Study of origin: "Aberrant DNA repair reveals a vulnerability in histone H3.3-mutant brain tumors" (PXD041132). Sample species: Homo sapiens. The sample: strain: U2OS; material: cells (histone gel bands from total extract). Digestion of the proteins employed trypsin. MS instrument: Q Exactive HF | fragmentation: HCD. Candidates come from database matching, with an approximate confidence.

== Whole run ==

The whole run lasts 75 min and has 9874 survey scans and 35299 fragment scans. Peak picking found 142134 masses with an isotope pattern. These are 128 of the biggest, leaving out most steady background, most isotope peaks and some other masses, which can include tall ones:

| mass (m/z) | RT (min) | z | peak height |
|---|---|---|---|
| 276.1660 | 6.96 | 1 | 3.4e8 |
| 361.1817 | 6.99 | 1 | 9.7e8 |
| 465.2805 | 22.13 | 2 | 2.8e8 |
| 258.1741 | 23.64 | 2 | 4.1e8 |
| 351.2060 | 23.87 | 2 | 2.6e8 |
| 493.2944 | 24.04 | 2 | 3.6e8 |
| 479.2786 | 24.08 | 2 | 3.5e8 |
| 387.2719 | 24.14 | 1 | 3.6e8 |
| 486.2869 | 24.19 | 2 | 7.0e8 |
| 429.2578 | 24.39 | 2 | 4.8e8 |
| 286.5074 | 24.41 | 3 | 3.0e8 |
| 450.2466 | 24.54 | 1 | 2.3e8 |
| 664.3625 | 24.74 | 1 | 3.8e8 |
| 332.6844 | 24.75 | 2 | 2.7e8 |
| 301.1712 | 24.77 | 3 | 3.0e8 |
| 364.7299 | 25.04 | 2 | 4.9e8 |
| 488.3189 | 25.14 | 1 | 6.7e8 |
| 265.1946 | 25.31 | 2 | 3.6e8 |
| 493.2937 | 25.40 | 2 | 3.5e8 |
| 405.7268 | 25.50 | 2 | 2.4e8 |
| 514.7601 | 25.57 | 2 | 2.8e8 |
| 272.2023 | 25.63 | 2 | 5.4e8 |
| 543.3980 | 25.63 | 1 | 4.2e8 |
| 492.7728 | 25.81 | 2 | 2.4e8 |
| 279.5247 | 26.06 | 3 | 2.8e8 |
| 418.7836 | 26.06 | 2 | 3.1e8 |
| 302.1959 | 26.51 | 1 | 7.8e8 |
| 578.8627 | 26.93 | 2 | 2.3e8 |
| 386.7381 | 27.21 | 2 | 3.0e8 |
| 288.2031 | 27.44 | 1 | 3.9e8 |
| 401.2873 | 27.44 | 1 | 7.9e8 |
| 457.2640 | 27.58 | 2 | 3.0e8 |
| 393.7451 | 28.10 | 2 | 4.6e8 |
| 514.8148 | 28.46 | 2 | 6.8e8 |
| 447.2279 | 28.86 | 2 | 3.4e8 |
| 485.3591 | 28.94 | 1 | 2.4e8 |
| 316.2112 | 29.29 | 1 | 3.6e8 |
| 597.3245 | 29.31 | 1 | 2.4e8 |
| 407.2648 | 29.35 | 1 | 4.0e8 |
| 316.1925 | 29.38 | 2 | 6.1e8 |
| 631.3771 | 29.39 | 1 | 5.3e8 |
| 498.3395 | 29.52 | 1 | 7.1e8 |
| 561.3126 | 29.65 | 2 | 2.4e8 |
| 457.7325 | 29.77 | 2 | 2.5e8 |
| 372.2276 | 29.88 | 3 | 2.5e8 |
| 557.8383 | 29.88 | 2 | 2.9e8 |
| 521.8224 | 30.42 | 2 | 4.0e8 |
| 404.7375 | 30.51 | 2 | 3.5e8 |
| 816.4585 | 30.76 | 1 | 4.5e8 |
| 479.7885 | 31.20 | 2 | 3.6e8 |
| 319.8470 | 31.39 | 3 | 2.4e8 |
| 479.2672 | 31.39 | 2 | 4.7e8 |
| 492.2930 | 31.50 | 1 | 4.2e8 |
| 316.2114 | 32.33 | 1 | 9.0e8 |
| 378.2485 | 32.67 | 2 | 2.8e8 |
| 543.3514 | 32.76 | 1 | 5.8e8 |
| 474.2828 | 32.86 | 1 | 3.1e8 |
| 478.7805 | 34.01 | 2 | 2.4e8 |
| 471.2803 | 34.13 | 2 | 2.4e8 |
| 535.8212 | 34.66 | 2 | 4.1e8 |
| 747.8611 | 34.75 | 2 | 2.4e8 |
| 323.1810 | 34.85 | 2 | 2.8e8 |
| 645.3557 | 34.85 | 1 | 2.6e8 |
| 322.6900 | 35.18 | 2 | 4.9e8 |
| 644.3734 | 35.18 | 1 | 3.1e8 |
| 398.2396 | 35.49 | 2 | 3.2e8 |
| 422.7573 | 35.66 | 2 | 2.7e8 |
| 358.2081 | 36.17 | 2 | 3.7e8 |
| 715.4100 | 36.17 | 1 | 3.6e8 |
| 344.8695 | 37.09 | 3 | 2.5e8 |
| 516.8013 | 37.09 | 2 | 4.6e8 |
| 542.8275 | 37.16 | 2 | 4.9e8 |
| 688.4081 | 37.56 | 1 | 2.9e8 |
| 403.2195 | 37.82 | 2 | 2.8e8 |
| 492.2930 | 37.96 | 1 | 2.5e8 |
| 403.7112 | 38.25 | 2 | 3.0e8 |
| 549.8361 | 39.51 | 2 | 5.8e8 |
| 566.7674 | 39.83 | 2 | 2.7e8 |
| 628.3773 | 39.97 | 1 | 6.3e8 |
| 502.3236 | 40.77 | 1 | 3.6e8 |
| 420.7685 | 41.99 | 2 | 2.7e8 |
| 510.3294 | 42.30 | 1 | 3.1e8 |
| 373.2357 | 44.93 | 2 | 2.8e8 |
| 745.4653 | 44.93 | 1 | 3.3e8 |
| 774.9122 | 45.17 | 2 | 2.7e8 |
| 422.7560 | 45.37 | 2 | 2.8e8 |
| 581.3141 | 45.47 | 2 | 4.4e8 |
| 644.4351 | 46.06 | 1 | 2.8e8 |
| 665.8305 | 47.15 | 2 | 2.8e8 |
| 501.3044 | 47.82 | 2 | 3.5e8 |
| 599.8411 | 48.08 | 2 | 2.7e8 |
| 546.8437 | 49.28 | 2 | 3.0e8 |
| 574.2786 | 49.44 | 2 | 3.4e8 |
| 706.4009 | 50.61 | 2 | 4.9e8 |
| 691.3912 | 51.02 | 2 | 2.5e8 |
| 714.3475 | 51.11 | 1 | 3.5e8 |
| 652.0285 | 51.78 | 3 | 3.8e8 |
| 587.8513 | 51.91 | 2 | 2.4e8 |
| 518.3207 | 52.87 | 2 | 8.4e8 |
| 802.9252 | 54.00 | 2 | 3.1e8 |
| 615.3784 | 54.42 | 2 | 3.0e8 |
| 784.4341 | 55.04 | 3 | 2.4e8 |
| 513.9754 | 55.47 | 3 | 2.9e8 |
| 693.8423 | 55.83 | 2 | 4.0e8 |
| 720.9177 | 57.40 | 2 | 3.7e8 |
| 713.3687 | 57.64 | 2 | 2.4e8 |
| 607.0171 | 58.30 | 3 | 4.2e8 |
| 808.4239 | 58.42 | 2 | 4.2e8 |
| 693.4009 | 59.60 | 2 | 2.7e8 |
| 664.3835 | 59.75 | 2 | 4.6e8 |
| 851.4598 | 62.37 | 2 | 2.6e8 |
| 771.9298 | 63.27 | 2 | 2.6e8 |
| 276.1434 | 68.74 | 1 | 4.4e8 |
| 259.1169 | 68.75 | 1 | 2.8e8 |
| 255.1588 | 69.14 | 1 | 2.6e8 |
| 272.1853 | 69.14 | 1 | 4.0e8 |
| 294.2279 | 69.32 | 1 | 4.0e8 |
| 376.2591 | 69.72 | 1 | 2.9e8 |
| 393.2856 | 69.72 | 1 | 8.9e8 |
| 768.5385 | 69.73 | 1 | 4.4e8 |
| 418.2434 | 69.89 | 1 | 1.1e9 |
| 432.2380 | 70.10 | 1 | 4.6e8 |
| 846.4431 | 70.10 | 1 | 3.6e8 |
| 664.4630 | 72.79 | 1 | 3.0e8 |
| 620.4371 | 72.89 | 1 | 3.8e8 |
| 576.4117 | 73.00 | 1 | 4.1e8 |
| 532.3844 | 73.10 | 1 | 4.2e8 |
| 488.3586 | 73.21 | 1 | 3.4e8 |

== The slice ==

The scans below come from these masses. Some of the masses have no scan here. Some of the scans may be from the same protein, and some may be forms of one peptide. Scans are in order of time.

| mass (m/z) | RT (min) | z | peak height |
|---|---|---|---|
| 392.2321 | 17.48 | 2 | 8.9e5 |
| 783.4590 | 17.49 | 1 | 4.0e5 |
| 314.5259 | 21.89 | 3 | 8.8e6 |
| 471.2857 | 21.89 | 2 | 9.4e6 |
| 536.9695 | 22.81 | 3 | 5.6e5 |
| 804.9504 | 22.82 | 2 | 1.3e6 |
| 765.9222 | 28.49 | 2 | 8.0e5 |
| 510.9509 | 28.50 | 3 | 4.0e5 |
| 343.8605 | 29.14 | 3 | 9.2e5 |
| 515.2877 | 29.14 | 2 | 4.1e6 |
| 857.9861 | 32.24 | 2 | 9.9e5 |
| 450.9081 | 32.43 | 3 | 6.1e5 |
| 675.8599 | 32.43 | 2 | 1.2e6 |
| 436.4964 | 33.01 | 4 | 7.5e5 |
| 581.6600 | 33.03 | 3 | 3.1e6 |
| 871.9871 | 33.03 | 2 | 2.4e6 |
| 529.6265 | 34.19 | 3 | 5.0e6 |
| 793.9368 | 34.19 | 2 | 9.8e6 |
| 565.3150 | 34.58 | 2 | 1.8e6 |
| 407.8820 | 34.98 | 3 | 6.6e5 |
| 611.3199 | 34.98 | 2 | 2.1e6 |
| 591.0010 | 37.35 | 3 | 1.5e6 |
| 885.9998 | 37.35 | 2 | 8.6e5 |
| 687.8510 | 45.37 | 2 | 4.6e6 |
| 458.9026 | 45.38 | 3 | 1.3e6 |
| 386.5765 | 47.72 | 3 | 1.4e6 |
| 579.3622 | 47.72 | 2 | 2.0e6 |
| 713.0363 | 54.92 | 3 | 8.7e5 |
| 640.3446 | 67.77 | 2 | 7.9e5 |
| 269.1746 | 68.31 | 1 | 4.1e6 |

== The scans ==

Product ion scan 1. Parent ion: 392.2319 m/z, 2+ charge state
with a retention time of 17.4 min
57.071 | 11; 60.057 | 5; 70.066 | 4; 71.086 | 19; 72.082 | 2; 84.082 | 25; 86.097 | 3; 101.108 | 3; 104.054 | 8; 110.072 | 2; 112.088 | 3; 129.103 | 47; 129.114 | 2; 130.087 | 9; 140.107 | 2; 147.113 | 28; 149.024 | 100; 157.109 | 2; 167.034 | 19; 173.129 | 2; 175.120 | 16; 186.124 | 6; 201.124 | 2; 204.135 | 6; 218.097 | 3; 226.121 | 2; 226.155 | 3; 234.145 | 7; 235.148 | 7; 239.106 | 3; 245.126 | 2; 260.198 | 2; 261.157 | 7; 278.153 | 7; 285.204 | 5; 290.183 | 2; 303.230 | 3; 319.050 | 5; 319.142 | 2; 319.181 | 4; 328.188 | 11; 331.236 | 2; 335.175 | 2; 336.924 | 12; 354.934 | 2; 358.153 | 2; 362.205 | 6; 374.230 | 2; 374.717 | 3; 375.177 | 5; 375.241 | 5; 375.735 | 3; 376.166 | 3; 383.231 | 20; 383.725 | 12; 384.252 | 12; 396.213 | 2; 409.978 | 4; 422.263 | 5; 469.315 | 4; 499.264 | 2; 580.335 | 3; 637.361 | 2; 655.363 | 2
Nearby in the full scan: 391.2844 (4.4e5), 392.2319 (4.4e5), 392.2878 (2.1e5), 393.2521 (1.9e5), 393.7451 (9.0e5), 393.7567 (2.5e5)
Putative peptide: RKHTGGK (99%)
Annotated peaks:
m/z 129.103: y1-H2O
m/z 147.113: y1
m/z 84.082: immonium K-NH3
m/z 383.231: precursor-H2O++
m/z 383.725: precursor-NH3++
m/z 130.087: y1-NH3
m/z 261.157: y3
m/z 204.135: y2
m/z 186.124: y2-H2O
m/z 362.205: y4
m/z 422.263: b3
m/z 285.204: b2
m/z 319.181: b6++
m/z 101.108: immonium K
m/z 580.335: b5
m/z 112.088: immonium R-NH3
m/z 129.114: a1
m/z 637.361: b6
m/z 499.264: y5
m/z 110.072: immonium H

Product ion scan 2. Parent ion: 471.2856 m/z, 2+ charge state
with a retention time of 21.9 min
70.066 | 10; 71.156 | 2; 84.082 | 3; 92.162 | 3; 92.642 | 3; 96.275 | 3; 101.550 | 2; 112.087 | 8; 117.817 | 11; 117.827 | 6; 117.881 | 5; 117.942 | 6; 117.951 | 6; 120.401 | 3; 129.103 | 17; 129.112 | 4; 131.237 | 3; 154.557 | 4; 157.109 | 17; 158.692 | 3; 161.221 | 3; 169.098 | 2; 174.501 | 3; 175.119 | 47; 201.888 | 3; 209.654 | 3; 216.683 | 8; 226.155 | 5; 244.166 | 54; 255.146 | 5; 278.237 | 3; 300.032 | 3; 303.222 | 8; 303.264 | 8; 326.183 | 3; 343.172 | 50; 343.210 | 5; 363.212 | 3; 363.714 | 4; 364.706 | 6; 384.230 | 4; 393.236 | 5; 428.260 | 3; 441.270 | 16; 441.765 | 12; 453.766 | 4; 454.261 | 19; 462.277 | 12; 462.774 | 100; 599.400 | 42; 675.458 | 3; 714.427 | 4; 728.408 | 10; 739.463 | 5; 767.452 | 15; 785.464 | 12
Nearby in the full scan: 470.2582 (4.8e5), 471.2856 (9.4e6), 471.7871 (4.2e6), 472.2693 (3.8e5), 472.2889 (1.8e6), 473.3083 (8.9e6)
Putative peptide: RADKKPAR (98%)
Annotated peaks:
m/z 462.774: precursor-NH3++
m/z 343.172: b3
m/z 175.119: y1
m/z 599.400: y5
m/z 157.109: y1-H2O
m/z 767.452: b7
m/z 785.464: y7
m/z 462.277: precursor-H2O++
m/z 70.066: immonium P
m/z 112.087: immonium R-NH3
m/z 226.155: internal KP
m/z 739.463: a7
m/z 343.210: y3
m/z 393.236: y7++
m/z 129.112: a1
m/z 714.427: y6
m/z 384.230: b7++
m/z 326.183: y3-NH3
m/z 84.082: immonium K-NH3
m/z 169.098: internal PA

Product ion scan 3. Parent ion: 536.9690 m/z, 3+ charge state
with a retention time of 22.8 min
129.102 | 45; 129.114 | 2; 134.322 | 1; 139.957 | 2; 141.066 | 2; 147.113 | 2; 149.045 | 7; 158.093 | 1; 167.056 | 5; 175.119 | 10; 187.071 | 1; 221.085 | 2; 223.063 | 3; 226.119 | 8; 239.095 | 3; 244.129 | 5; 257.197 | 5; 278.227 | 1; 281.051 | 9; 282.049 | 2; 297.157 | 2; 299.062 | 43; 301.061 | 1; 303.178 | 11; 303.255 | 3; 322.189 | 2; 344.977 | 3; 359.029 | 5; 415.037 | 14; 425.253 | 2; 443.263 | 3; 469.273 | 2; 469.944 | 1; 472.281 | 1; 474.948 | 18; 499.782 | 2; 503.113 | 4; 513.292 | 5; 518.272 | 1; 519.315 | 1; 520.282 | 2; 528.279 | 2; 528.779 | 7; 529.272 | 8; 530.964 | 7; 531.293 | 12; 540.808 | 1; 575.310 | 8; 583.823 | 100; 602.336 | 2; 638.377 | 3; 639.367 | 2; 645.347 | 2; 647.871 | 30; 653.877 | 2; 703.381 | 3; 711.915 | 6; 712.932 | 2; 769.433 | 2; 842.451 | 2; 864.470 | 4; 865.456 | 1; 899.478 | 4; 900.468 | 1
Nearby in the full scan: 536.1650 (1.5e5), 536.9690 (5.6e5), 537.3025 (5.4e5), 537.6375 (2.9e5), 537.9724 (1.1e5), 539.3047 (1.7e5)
Putative peptide: ADKKPARGQKPEQR (99%)
Annotated peaks:
m/z 583.823: y10++
m/z 647.871: y11++
m/z 474.948: y12+++
m/z 531.293: precursor-NH3+++
m/z 303.178: y2
m/z 175.119: y1
m/z 575.310: y10-NH3++
m/z 529.272: y4
m/z 530.964: precursor-H2O+++
m/z 711.915: y12++
m/z 513.292: y13+++
m/z 244.129: internal DK
m/z 257.197: internal KK
m/z 443.263: b4
m/z 638.377: internal PARGQK
m/z 769.433: y13++
m/z 297.157: b3-H2O
m/z 639.367: y5-H2O
m/z 425.253: b4-H2O
m/z 645.347: b12-NH3++
m/z 129.114: immonium R
m/z 842.451: y7
m/z 499.782: y8++
m/z 187.071: b2
m/z 158.093: y1-NH3

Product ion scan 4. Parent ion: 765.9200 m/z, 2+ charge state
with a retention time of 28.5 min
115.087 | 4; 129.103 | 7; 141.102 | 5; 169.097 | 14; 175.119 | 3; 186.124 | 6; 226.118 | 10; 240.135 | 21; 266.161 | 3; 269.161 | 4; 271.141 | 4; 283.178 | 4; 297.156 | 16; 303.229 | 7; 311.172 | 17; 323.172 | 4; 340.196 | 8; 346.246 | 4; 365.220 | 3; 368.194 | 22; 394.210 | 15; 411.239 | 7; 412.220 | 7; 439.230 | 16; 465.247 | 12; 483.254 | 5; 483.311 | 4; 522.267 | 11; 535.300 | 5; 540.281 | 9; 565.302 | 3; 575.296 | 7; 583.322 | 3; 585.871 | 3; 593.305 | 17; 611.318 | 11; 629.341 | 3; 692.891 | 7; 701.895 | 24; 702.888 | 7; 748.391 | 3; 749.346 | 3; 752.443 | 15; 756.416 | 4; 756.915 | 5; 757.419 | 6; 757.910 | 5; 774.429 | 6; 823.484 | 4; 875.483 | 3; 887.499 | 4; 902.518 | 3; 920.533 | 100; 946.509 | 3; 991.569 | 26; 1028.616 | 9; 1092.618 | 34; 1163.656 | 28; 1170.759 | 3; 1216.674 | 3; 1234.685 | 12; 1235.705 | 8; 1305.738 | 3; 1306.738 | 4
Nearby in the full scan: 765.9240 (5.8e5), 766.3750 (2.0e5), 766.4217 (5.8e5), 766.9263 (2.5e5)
Putative peptide: GAPAAATAPAPTAHKAK (99%)
Annotated peaks:
m/z 920.533: y9
m/z 1092.618: y11
m/z 1163.656: y12
m/z 991.569: y10
m/z 701.895: y15++
m/z 368.194: b5
m/z 240.135: internal APA
m/z 311.172: internal APAA
m/z 593.305: b14++
m/z 439.230: b6
m/z 297.156: b4
m/z 752.443: y7
m/z 169.097: internal AP
m/z 1234.685: y13
m/z 522.267: b7-H2O
m/z 611.318: b8
m/z 226.118: b3
m/z 540.281: b7
m/z 340.196: a5
m/z 692.891: y15-H2O++
m/z 575.296: internal PAPTAH
m/z 412.220: internal PAAAT
m/z 129.103: y1-H2O
m/z 411.239: a6
m/z 757.419: precursor-NH3++
m/z 483.254: internal PAAATA
m/z 141.102: internal AP-CO
m/z 756.915: precursor-H2O++
m/z 535.300: internal PTAHK
m/z 269.161: a4
m/z 483.311: y4
m/z 823.484: y8
m/z 346.246: y3
m/z 1306.738: y14 M+1
m/z 1305.738: y14
m/z 266.161: internal HK
m/z 583.322: a8
m/z 1216.674: y13-H2O
m/z 902.518: y9-H2O

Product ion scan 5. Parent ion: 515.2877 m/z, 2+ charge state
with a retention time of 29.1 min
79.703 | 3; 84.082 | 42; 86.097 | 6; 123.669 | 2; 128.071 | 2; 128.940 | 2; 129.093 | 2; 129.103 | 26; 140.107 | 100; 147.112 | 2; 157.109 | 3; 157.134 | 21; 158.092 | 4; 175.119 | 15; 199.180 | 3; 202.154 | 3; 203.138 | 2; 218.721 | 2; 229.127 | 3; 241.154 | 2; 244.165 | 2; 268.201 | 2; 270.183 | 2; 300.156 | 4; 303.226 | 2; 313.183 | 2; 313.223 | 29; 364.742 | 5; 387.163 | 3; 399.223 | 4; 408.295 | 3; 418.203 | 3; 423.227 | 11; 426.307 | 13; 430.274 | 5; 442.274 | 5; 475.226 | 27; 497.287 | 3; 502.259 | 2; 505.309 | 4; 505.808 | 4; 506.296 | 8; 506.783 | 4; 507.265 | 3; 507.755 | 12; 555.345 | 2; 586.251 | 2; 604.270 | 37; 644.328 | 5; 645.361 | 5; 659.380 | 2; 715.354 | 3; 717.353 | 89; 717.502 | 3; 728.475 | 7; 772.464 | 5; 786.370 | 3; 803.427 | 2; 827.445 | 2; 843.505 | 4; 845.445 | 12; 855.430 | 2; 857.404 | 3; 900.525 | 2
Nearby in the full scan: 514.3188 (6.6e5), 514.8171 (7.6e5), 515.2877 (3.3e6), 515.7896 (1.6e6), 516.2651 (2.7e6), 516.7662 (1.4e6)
Putative peptide: K[Propionyl]KLEGGGER (85%)
Annotated peaks:
m/z 717.353: y7
m/z 84.082: immonium K-NH3
m/z 604.270: y6
m/z 313.223: b2
m/z 475.226: y5
m/z 157.134: a1
m/z 175.119: y1
m/z 426.307: b3
m/z 845.445: y8
m/z 423.227: y8++
m/z 86.097: immonium L/I
m/z 158.092: y1-NH3
m/z 300.156: internal LEG
m/z 418.203: y4
m/z 408.295: b3-H2O
m/z 157.109: y1-H2O
m/z 586.251: y6-H2O
m/z 827.445: y8-H2O
m/z 555.345: b4

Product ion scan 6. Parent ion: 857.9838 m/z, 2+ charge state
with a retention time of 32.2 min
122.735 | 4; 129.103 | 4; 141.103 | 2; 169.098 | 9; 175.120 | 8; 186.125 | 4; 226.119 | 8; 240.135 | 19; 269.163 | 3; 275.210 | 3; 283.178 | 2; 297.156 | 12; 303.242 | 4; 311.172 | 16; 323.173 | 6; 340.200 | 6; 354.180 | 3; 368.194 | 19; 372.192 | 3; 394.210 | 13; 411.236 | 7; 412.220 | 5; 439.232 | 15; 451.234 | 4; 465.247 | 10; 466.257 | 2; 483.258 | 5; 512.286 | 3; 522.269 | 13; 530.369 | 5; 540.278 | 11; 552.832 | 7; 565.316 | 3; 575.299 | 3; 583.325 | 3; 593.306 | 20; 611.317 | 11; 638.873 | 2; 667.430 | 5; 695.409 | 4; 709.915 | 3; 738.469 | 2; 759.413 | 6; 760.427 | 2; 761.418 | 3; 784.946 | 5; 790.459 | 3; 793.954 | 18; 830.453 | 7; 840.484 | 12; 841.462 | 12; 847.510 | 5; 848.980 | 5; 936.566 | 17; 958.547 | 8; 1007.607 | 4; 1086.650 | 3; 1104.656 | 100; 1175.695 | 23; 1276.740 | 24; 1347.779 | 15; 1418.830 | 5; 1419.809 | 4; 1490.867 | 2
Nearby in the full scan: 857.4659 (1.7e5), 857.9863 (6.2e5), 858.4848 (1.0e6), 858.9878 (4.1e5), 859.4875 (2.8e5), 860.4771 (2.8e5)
Compared with scan 4, the neutral mass is about 184.13 Da heavier. The peaks in common include that scan's b3, b4, b5, b6, b7, b8 and b14++. Moved by the same mass: that scan's y3 to 530.369 (y4 here), y4 to 667.430 (y5 here), y7 to 936.566 (y8 here), y8 to 1007.607 (y9 here), y9 to 1104.656 (y10 here).
Putative peptide: GAPAAATAPAPTAHK[Propionyl]AKK (80%); else GAPAAATAPAPTAHKAK[Propionyl]K (10%)
Annotated peaks, assuming the first:
m/z 1104.656: y10
m/z 1276.740: y12
m/z 1175.695: y11
m/z 593.306: b14++
m/z 368.194: b5
m/z 240.135: internal APA
m/z 793.954: y16++
m/z 936.566: y8
m/z 311.172: internal APAA
m/z 439.232: b6
m/z 1347.779: y13
m/z 522.269: b7-H2O
m/z 297.156: b4
m/z 540.278: b7
m/z 611.317: b8
m/z 169.098: internal AP
m/z 226.119: b3
m/z 411.236: a6
m/z 552.832: y10++
m/z 340.200: a5
m/z 483.258: internal PAAATA
m/z 784.946: b17++
m/z 412.220: internal PAAAT
m/z 1418.830: y14
m/z 530.369: y4
m/z 848.980: precursor-H2O++
m/z 667.430: y5
m/z 1007.607: y9
m/z 129.103: y1-H2O
m/z 1086.650: y10-H2O
m/z 575.299: internal PAPTAH
m/z 583.325: a8
m/z 275.210: y2
m/z 709.915: y14++
m/z 512.286: a7
m/z 269.163: a4
m/z 738.469: y6
m/z 141.103: internal AP-CO
m/z 638.873: y12++

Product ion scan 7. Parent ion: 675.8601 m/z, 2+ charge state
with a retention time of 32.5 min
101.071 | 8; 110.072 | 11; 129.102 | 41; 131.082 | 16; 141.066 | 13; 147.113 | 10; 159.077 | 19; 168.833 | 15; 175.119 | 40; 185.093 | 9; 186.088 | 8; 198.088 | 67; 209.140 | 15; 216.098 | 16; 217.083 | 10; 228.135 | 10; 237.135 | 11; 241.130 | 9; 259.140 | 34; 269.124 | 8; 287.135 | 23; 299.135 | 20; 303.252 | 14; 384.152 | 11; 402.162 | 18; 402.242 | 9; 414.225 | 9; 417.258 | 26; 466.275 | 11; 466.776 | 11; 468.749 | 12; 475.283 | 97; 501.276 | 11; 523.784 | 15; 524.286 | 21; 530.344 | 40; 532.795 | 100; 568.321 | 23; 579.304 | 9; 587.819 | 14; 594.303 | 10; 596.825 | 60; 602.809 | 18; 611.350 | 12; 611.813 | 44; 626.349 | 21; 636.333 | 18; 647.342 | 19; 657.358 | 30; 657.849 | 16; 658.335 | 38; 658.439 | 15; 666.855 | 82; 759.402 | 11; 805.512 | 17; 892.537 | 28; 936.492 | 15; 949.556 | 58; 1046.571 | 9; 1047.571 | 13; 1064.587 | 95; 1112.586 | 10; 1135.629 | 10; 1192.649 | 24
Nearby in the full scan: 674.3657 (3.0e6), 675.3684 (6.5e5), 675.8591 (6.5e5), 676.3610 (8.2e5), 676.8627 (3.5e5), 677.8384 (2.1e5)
Putative peptide: GTGAN[Deamidated]GSFKLNRK (99%)
Annotated peaks:
m/z 532.795: y9++
m/z 475.283: y8++
m/z 1064.587: y9
m/z 666.855: precursor-H2O++
m/z 198.088: b3-H2O
m/z 596.825: y11++
m/z 949.556: y8
m/z 129.102: y1-H2O
m/z 530.344: y4
m/z 259.140: a4
m/z 892.537: y7
m/z 417.258: y3
m/z 1192.649: y11
m/z 568.321: y10++
m/z 287.135: b4
m/z 524.286: y9-NH3++
m/z 159.077: b2
m/z 647.342: y12++
m/z 602.809: b12++
m/z 402.162: b5
m/z 805.512: y6
m/z 131.082: a2
m/z 216.098: b3
m/z 523.784: y9-H2O++
m/z 658.439: y5
m/z 587.819: y11-H2O++
m/z 1047.571: y9-NH3
m/z 141.066: b2-H2O
m/z 466.776: y8-NH3++
m/z 384.152: b5-H2O
m/z 466.275: y8-H2O++
m/z 147.113: y1
m/z 228.135: internal LN
m/z 1135.629: y10
m/z 594.303: b12-NH3++
m/z 1046.571: y9-H2O
m/z 269.124: b4-H2O

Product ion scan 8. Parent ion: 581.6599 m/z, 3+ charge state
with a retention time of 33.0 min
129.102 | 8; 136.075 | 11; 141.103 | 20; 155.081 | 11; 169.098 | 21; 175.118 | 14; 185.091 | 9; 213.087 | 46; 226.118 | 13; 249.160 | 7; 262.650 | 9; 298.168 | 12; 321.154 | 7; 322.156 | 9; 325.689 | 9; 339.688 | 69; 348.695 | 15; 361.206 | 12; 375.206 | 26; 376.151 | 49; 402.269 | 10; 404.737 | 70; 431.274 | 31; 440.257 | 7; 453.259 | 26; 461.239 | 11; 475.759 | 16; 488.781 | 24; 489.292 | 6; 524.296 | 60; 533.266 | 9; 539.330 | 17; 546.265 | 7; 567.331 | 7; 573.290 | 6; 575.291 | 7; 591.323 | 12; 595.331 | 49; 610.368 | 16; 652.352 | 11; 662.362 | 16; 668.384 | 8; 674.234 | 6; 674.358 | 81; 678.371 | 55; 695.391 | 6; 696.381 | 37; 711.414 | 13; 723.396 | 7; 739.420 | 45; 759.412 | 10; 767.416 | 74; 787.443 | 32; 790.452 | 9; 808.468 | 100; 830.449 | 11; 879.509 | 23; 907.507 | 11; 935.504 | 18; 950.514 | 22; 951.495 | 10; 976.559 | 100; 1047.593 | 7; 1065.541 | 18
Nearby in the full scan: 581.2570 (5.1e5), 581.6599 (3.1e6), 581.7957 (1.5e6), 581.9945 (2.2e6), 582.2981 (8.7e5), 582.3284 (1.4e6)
Putative peptide: RGAPAAATAPAPTAHK[Propionyl]AK (85%)
Annotated peaks:
m/z 808.468: y7
m/z 976.559: y9
m/z 767.416: b9
m/z 404.737: y7++
m/z 339.688: b8-H2O++
m/z 524.296: b6
m/z 678.371: b8-H2O
m/z 595.331: b7
m/z 739.420: a9
m/z 696.381: b8
m/z 453.259: b5
m/z 375.206: b9-H2O++
m/z 488.781: y9++
m/z 879.509: y8
m/z 169.098: internal AP
m/z 141.103: internal AP-CO
m/z 935.504: b11
m/z 539.330: y4
m/z 610.368: y5
m/z 662.362: internal PTAHK[Propionyl]A
m/z 348.695: b8++
m/z 226.118: internal GAP
m/z 711.414: y6
m/z 298.168: b7++
m/z 591.323: internal PTAHK[Propionyl]
m/z 907.507: a11
m/z 402.269: y3
m/z 262.650: b6++
m/z 790.452: y7-H2O
m/z 668.384: a8
m/z 129.102: y1-H2O
m/z 575.291: internal PAPTAH
m/z 1047.593: y10
m/z 440.257: y8++

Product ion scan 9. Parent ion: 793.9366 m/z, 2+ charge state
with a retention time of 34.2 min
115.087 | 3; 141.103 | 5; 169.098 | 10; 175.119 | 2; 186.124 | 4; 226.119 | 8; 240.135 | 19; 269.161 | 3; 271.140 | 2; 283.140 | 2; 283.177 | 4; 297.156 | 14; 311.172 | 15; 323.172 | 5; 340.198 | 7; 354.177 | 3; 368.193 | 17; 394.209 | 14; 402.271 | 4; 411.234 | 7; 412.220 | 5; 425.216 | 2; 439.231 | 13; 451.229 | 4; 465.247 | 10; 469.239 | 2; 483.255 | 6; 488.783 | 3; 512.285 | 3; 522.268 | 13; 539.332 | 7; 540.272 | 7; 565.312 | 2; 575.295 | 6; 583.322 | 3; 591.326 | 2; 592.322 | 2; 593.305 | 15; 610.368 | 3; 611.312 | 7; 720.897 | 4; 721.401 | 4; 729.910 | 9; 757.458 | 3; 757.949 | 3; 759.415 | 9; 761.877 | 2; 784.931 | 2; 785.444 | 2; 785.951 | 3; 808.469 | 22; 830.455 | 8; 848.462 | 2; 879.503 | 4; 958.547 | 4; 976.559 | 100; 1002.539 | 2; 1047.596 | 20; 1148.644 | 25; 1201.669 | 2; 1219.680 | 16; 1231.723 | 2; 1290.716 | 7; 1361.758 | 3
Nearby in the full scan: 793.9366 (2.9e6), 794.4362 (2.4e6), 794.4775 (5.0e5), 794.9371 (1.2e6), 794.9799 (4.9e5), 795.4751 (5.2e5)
Against scan 4, the neutral mass is about 56.03 Da heavier. The peaks in common include that scan's b3, b4, b5, b6, b8 and b14++. Moved by the same mass: that scan's y3 to 402.271, y4 to 539.332, y7 to 808.469, y8 to 879.503, y9 to 976.559.
Putative peptide: GAPAAATAPAPTAHK[Propionyl]AK (85%)
Annotated peaks:
m/z 976.559: y9
m/z 1148.644: y11
m/z 808.469: y7
m/z 1047.596: y10
m/z 240.135: internal APA
m/z 368.193: b5
m/z 1219.680: y12
m/z 593.305: b14++
m/z 311.172: internal APAA
m/z 297.156: b4
m/z 522.268: b7-H2O
m/z 439.231: b6
m/z 169.098: internal AP
m/z 729.910: y15++
m/z 226.119: b3
m/z 539.332: y4
m/z 340.198: a5
m/z 1290.716: y13
m/z 411.234: a6
m/z 611.312: b8
m/z 575.295: internal PAPTAH
m/z 483.255: internal PAAATA
m/z 412.220: internal PAAAT
m/z 141.103: internal AP-CO
m/z 879.503: y8
m/z 402.271: y3
m/z 721.401: y15-NH3++
m/z 958.547: y9-H2O
m/z 269.161: a4
m/z 488.783: y9++
m/z 1361.758: y14
m/z 583.322: a8
m/z 610.368: y5
m/z 591.326: internal PTAHK[Propionyl]
m/z 1201.669: y12-H2O
m/z 784.931: precursor-H2O++

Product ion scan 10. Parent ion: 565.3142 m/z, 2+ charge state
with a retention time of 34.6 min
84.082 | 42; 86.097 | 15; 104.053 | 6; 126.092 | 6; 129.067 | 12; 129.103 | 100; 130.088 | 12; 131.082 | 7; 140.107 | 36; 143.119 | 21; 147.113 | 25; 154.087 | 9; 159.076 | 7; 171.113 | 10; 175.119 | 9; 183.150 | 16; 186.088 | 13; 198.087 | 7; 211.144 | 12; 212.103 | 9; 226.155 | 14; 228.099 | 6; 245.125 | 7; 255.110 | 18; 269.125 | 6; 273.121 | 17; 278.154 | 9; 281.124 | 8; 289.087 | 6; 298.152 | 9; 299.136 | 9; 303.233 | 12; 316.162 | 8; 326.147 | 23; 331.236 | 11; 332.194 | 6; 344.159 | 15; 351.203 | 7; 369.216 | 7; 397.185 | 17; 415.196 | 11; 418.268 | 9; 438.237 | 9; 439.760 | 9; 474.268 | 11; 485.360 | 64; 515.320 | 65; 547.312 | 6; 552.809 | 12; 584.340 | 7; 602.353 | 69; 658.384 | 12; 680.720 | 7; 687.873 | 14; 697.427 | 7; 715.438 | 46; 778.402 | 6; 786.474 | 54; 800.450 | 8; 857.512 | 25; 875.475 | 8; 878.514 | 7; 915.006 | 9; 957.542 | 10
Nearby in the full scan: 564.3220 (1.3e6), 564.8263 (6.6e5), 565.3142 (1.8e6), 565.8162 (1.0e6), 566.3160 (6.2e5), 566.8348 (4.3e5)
Putative peptide: AGGSAALSPSK[Propionyl]K (90%)
Annotated peaks:
m/z 129.103: y1-H2O
m/z 602.353: y5
m/z 515.320: y4
m/z 786.474: y7
m/z 715.438: y6
m/z 84.082: immonium K-NH3
m/z 857.512: y8
m/z 147.113: y1
m/z 326.147: b5-H2O
m/z 255.110: b4-H2O
m/z 397.185: b6-H2O
m/z 273.121: b4
m/z 344.159: b5
m/z 86.097: immonium L/I
m/z 186.088: b3
m/z 130.088: y1-NH3
m/z 129.067: b2
m/z 415.196: b6
m/z 331.236: y2
m/z 418.268: y3
m/z 316.162: a5
m/z 245.125: a4
m/z 584.340: y5-H2O
m/z 159.076: internal SA
m/z 351.203: internal PSK[Propionyl]-H2O
m/z 697.427: y6-H2O
m/z 369.216: internal PSK[Propionyl]
m/z 131.082: internal SA-CO

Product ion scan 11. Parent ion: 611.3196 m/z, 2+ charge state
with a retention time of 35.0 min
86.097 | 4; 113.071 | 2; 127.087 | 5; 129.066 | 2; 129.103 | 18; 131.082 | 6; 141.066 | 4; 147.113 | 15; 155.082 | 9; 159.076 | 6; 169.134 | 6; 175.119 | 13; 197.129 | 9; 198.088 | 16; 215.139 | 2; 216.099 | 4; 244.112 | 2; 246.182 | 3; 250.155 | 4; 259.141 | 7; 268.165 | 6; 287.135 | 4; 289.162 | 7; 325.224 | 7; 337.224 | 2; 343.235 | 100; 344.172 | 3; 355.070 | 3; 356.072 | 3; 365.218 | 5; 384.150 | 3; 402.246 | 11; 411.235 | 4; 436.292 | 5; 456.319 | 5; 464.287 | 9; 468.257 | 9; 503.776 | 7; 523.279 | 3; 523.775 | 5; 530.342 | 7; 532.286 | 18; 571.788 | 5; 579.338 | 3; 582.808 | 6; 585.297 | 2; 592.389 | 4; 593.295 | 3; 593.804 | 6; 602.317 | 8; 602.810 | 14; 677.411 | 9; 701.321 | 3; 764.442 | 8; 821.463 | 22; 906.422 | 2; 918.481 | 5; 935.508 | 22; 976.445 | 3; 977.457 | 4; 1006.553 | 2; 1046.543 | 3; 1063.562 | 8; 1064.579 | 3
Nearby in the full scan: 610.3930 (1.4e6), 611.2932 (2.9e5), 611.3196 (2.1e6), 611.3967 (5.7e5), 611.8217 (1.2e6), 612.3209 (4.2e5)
Relative to scan 7, the neutral mass is about 129.08 Da lighter. Recurring here: scan 7's b2, b3 and b4. Moved by the same mass, divided by the ion's charge: that scan's y9 to 935.508 (y8 here), y9++ to 468.257 (y8++ here), y10 to 1006.553 (y9 here), y10++ to 503.776 (y9++ here), y11 to 1063.562 (y10 here).
Putative peptide: GTGANGSFKLNR (99%)
Annotated peaks:
m/z 935.508: y8
m/z 821.463: y7
m/z 532.286: y10++
m/z 198.088: b3-H2O
m/z 602.810: precursor-NH3++
m/z 175.119: y1
m/z 402.246: y3
m/z 468.257: y8++
m/z 677.411: y5
m/z 602.317: precursor-H2O++
m/z 764.442: y6
m/z 1063.562: y10
m/z 530.342: y4
m/z 259.141: a4
m/z 503.776: y9++
m/z 289.162: y2
m/z 131.082: a2
m/z 582.808: y11++
m/z 159.076: b2
m/z 918.481: y8-NH3
m/z 523.775: y10-NH3++
m/z 86.097: immonium L/I
m/z 287.135: b4
m/z 216.099: b3
m/z 141.066: b2-H2O
m/z 411.235: y7++
m/z 1046.543: y10-NH3
m/z 384.150: b5-NH3
m/z 523.279: y10-H2O++
m/z 1006.553: y9
m/z 129.066: internal GA

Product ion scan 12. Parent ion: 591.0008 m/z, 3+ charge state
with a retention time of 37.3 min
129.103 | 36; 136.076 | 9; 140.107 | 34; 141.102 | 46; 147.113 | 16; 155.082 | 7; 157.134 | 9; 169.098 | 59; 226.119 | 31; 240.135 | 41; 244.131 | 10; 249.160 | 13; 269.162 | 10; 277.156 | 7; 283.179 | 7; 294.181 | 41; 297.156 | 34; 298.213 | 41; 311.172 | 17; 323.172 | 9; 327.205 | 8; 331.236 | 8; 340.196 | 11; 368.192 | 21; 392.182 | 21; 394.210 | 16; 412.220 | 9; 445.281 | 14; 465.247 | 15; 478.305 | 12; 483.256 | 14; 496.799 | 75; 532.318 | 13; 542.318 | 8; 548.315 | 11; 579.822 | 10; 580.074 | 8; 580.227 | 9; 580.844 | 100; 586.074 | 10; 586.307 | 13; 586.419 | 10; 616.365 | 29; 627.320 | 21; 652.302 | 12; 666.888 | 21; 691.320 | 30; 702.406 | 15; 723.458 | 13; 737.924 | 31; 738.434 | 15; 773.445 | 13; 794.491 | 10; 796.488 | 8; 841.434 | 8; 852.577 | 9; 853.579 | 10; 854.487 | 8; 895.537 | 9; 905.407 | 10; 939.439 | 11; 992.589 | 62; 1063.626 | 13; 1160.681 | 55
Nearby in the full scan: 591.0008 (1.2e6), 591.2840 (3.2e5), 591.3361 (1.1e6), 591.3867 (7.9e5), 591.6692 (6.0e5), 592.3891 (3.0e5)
Compared with scan 9, the neutral mass is about 184.12 Da heavier. Recurring here: scan 9's b3, b4 and b5. Moved by the same mass: that scan's y4 to 723.458 (y5 here), y5 to 794.491 (y6 here), y7 to 992.589 (y8 here), y8 to 1063.626 (y9 here), y9 to 1160.681 (y10 here).
Putative peptide: GAPAAATAPAPTAHK[Propionyl]AK[Propionyl]K (85%)
Annotated peaks:
m/z 580.844: y10++
m/z 496.799: y8++
m/z 992.589: y8
m/z 169.098: internal AP
m/z 1160.681: y10
m/z 141.102: internal AP-CO
m/z 240.135: internal APA
m/z 129.103: y1-H2O
m/z 297.156: b4
m/z 737.924: y14++
m/z 226.119: b3
m/z 616.365: y11++
m/z 666.888: y12++
m/z 368.192: b5
m/z 311.172: internal APAA
m/z 147.113: y1
m/z 702.406: y13++
m/z 483.256: internal PAAATA
m/z 723.458: y5
m/z 532.318: y9++
m/z 773.445: y15++
m/z 1063.626: y9
m/z 340.196: a5
m/z 548.315: y16+++
m/z 269.162: a4
m/z 794.491: y6
m/z 244.131: internal AAT
m/z 895.537: y7
m/z 412.220: internal PAAAT
m/z 331.236: y2

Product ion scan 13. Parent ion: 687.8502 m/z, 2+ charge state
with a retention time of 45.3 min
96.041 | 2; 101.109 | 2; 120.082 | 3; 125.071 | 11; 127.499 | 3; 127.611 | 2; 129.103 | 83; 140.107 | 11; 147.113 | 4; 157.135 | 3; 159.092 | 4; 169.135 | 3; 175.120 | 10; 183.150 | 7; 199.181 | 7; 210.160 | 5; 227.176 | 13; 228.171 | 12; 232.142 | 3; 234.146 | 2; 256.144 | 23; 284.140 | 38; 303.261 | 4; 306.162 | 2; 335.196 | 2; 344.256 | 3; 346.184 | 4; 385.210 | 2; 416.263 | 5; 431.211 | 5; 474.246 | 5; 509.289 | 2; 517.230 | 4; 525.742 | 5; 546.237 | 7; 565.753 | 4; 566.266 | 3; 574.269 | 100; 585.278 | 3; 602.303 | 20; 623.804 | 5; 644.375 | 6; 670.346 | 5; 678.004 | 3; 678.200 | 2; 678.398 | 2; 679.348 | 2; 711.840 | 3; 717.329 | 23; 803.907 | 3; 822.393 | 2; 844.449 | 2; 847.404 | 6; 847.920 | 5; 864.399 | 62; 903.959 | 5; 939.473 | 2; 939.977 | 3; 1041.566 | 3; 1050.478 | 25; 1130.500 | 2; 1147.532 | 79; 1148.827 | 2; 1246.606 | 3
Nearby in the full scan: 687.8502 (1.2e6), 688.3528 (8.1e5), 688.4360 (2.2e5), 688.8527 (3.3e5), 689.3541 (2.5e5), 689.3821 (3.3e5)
Putative peptide: KVPWFDQQNGR (99%)
Annotated peaks:
m/z 574.269: y9++
m/z 1147.532: y9
m/z 864.399: y7
m/z 284.140: internal PW
m/z 1050.478: y8
m/z 256.144: internal PW-CO
m/z 717.329: y6
m/z 602.303: y5
m/z 228.171: b2
m/z 175.120: y1
m/z 546.237: internal PWFD
m/z 623.804: y10++
m/z 431.211: internal PWF
m/z 525.742: y8++
m/z 210.160: b2-H2O
m/z 474.246: y4
m/z 346.184: y3
m/z 565.753: y9-NH3++
m/z 159.092: immonium W
m/z 517.230: y8-NH3++
m/z 1246.606: y10
m/z 585.278: y5-NH3
m/z 232.142: y2
m/z 120.082: immonium F
m/z 1130.500: y9-NH3
m/z 101.109: a1

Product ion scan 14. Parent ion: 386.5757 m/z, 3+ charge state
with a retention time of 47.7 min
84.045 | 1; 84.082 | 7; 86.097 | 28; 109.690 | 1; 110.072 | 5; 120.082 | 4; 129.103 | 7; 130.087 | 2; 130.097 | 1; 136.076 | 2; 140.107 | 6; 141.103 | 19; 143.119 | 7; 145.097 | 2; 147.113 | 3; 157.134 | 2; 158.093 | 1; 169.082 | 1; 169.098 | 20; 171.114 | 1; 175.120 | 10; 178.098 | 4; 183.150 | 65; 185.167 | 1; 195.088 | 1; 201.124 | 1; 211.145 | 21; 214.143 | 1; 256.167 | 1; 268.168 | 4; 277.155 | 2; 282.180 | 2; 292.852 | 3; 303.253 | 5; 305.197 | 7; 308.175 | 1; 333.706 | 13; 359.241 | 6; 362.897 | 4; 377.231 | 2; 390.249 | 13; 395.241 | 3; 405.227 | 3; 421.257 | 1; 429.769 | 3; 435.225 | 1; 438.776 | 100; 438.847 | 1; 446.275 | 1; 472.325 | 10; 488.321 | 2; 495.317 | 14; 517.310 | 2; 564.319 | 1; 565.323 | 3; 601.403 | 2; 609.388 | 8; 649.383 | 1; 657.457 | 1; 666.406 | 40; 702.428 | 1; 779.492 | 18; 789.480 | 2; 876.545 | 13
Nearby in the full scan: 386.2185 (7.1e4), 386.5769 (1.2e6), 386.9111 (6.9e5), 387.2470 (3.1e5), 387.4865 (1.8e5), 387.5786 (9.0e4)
Putative peptide: APLPLGHIK[Propionyl]R (90%)
Annotated peaks:
m/z 438.776: y7++
m/z 183.150: internal PL-CO
m/z 666.406: y5
m/z 86.097: immonium L/I
m/z 211.145: internal PL
m/z 169.098: b2
m/z 141.103: a2
m/z 779.492: y6
m/z 495.317: y8++
m/z 333.706: y5++
m/z 390.249: y6++
m/z 876.545: y7
m/z 175.120: y1
m/z 472.325: y3
m/z 609.388: y4
m/z 143.119: internal LG-CO
m/z 305.197: y4++
m/z 359.241: y2
m/z 110.072: immonium H
m/z 268.168: internal PLG
m/z 362.897: y9+++
m/z 292.852: y7+++
m/z 405.227: internal PLGH
m/z 282.180: b3
m/z 702.428: internal PLGHIK[Propionyl]
m/z 421.257: internal LGHI
m/z 158.093: y1-NH3
m/z 308.175: internal LGH
m/z 195.088: internal GH
m/z 171.114: internal LG
m/z 649.383: y5-NH3

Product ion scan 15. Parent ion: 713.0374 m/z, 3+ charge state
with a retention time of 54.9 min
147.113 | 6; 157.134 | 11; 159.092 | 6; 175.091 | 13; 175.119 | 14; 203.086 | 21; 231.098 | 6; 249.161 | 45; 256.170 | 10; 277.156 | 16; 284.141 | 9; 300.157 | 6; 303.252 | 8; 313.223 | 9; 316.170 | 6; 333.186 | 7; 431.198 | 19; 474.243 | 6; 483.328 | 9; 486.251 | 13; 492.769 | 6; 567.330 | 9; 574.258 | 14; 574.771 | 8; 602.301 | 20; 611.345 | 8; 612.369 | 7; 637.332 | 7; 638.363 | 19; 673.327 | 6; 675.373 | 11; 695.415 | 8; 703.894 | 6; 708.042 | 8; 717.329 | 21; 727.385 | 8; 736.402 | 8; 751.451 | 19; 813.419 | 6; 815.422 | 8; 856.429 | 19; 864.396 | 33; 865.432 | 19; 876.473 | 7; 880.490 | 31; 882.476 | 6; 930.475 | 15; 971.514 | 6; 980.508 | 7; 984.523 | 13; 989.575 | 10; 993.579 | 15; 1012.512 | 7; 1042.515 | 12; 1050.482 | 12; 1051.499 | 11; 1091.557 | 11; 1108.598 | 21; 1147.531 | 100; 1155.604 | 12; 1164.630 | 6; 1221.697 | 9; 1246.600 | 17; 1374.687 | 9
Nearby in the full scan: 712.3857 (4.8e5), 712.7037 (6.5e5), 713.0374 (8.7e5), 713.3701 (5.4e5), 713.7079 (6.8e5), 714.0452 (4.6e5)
Putative peptide: IYTEAK[Propionyl]KVPWFDQQNGR as its M+1 isotope (75%); else IYTEAKK[Propionyl]VPWFDQQNGR as its M+1 isotope (15%)
Annotated peaks, assuming the first:
m/z 1147.531: y9
m/z 249.161: a2
m/z 864.396: y7
m/z 717.329: y6
m/z 602.301: y5
m/z 1246.600: y10
m/z 277.156: b2
m/z 930.475: y15++
m/z 175.119: y1
m/z 1050.482: y8
m/z 989.575: b8
m/z 483.328: internal AK[Propionyl]KV
m/z 284.141: internal PW
m/z 313.223: internal K[Propionyl]K
m/z 1374.687: y11
m/z 815.422: y13++
m/z 159.092: immonium W
m/z 474.243: y4
m/z 231.098: internal TE

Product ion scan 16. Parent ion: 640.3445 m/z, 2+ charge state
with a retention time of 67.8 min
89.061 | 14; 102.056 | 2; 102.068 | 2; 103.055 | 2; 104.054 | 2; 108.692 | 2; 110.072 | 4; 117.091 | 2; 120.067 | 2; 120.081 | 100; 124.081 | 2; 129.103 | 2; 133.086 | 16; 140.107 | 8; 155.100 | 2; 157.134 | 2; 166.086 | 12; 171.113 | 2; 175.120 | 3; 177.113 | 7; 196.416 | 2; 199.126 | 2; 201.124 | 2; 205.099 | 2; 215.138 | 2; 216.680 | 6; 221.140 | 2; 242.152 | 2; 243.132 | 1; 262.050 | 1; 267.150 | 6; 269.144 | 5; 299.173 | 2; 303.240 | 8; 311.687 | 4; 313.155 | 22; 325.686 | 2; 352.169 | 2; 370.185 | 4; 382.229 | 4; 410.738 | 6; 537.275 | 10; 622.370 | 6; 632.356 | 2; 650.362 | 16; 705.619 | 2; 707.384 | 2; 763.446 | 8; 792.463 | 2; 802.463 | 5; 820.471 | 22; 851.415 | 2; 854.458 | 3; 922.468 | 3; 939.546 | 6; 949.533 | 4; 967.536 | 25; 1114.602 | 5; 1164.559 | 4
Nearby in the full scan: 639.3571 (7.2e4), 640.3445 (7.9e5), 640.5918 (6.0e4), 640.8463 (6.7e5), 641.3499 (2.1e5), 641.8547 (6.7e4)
Putative peptide: HTGGK[Propionyl]ILGFFF (90%)
Annotated peaks:
m/z 120.081: immonium F
m/z 967.536: b9
m/z 820.471: b8
m/z 313.155: y2
m/z 650.362: b6
m/z 166.086: y1
m/z 537.275: b5
m/z 763.446: b7
m/z 622.370: a6
m/z 939.546: a9
m/z 410.738: b8++
m/z 269.144: b5++
m/z 802.463: b8-H2O
m/z 1114.602: b10
m/z 949.533: b9-H2O
m/z 110.072: immonium H
m/z 382.229: b7++
m/z 205.099: internal GF
m/z 325.686: b6++
m/z 352.169: internal GFF
m/z 299.173: internal GGK[Propionyl]
m/z 242.152: internal GK[Propionyl]
m/z 171.113: internal LG
m/z 632.356: b6-H2O

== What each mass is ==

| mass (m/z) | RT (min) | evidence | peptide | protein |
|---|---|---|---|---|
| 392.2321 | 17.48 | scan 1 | RKHTGGK | RPS15A |
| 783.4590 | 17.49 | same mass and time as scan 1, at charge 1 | RKHTGGK | RPS15A |
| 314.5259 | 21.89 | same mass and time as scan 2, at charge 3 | RADKKPAR | H1-10 |
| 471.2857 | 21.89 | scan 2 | RADKKPAR | H1-10 |
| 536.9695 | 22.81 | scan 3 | ADKKPARGQKPEQR | H1-10 |
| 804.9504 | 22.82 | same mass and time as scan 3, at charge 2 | ADKKPARGQKPEQR | H1-10 |
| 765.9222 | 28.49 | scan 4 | GAPAAATAPAPTAHKAK | H1-10 |
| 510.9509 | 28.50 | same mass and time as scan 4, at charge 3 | GAPAAATAPAPTAHKAK | H1-10 |
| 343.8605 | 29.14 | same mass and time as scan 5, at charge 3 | K[Propionyl]KLEGGGER | H1-10 |
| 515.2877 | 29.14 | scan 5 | K[Propionyl]KLEGGGER | H1-10 |
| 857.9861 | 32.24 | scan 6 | GAPAAATAPAPTAHK[Propionyl]AKK (site uncertain) | H1-10 |
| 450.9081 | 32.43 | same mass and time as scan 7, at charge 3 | GTGAN[Deamidated]GSFKLNRK | H1-10 |
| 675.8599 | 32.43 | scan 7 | GTGAN[Deamidated]GSFKLNRK | H1-10 |
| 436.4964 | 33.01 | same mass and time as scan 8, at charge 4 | RGAPAAATAPAPTAHK[Propionyl]AK | H1-10 |
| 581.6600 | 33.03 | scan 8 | RGAPAAATAPAPTAHK[Propionyl]AK | H1-10 |
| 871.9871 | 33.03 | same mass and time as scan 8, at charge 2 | RGAPAAATAPAPTAHK[Propionyl]AK | H1-10 |
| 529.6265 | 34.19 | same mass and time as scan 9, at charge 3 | GAPAAATAPAPTAHK[Propionyl]AK | H1-10 |
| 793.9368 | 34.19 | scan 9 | GAPAAATAPAPTAHK[Propionyl]AK | H1-10 |
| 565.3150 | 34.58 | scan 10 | AGGSAALSPSK[Propionyl]K | H1-10 |
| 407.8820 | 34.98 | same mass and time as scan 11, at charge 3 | GTGANGSFKLNR | H1-10 |
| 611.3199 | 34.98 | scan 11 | GTGANGSFKLNR | H1-10 |
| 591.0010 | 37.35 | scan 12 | GAPAAATAPAPTAHK[Propionyl]AK[Propionyl]K | H1-10 |
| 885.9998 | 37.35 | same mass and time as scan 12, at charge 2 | GAPAAATAPAPTAHK[Propionyl]AK[Propionyl]K | H1-10 |
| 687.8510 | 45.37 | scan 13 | KVPWFDQQNGR | H1-10 |
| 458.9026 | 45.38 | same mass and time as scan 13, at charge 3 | KVPWFDQQNGR | H1-10 |
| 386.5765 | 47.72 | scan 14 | APLPLGHIK[Propionyl]R | LTA4H |
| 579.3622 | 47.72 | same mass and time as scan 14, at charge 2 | APLPLGHIK[Propionyl]R | LTA4H |
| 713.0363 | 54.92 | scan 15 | IYTEAK[Propionyl]KVPWFDQQNGR as its M+1 isotope (site uncertain) | H1-10 |
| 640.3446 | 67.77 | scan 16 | HTGGK[Propionyl]ILGFFF | RPS15A |
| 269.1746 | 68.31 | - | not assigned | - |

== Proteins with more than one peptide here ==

- Scans 1 and 16: 2 peptides of Small ribosomal subunit protein uS8 (RPS15A, P62244). These scans cover residues 118-130 of its 130 residues.
- Scans 2, 3, 4, 5, 6, 7, 8, 9, 10, 11, 12, 13 and 15: 11 peptides of Histone H1.10 (H1-10, Q92522). These scans cover residues 24-35, 70-86, 107-146 and 156-170 of its 213 residues.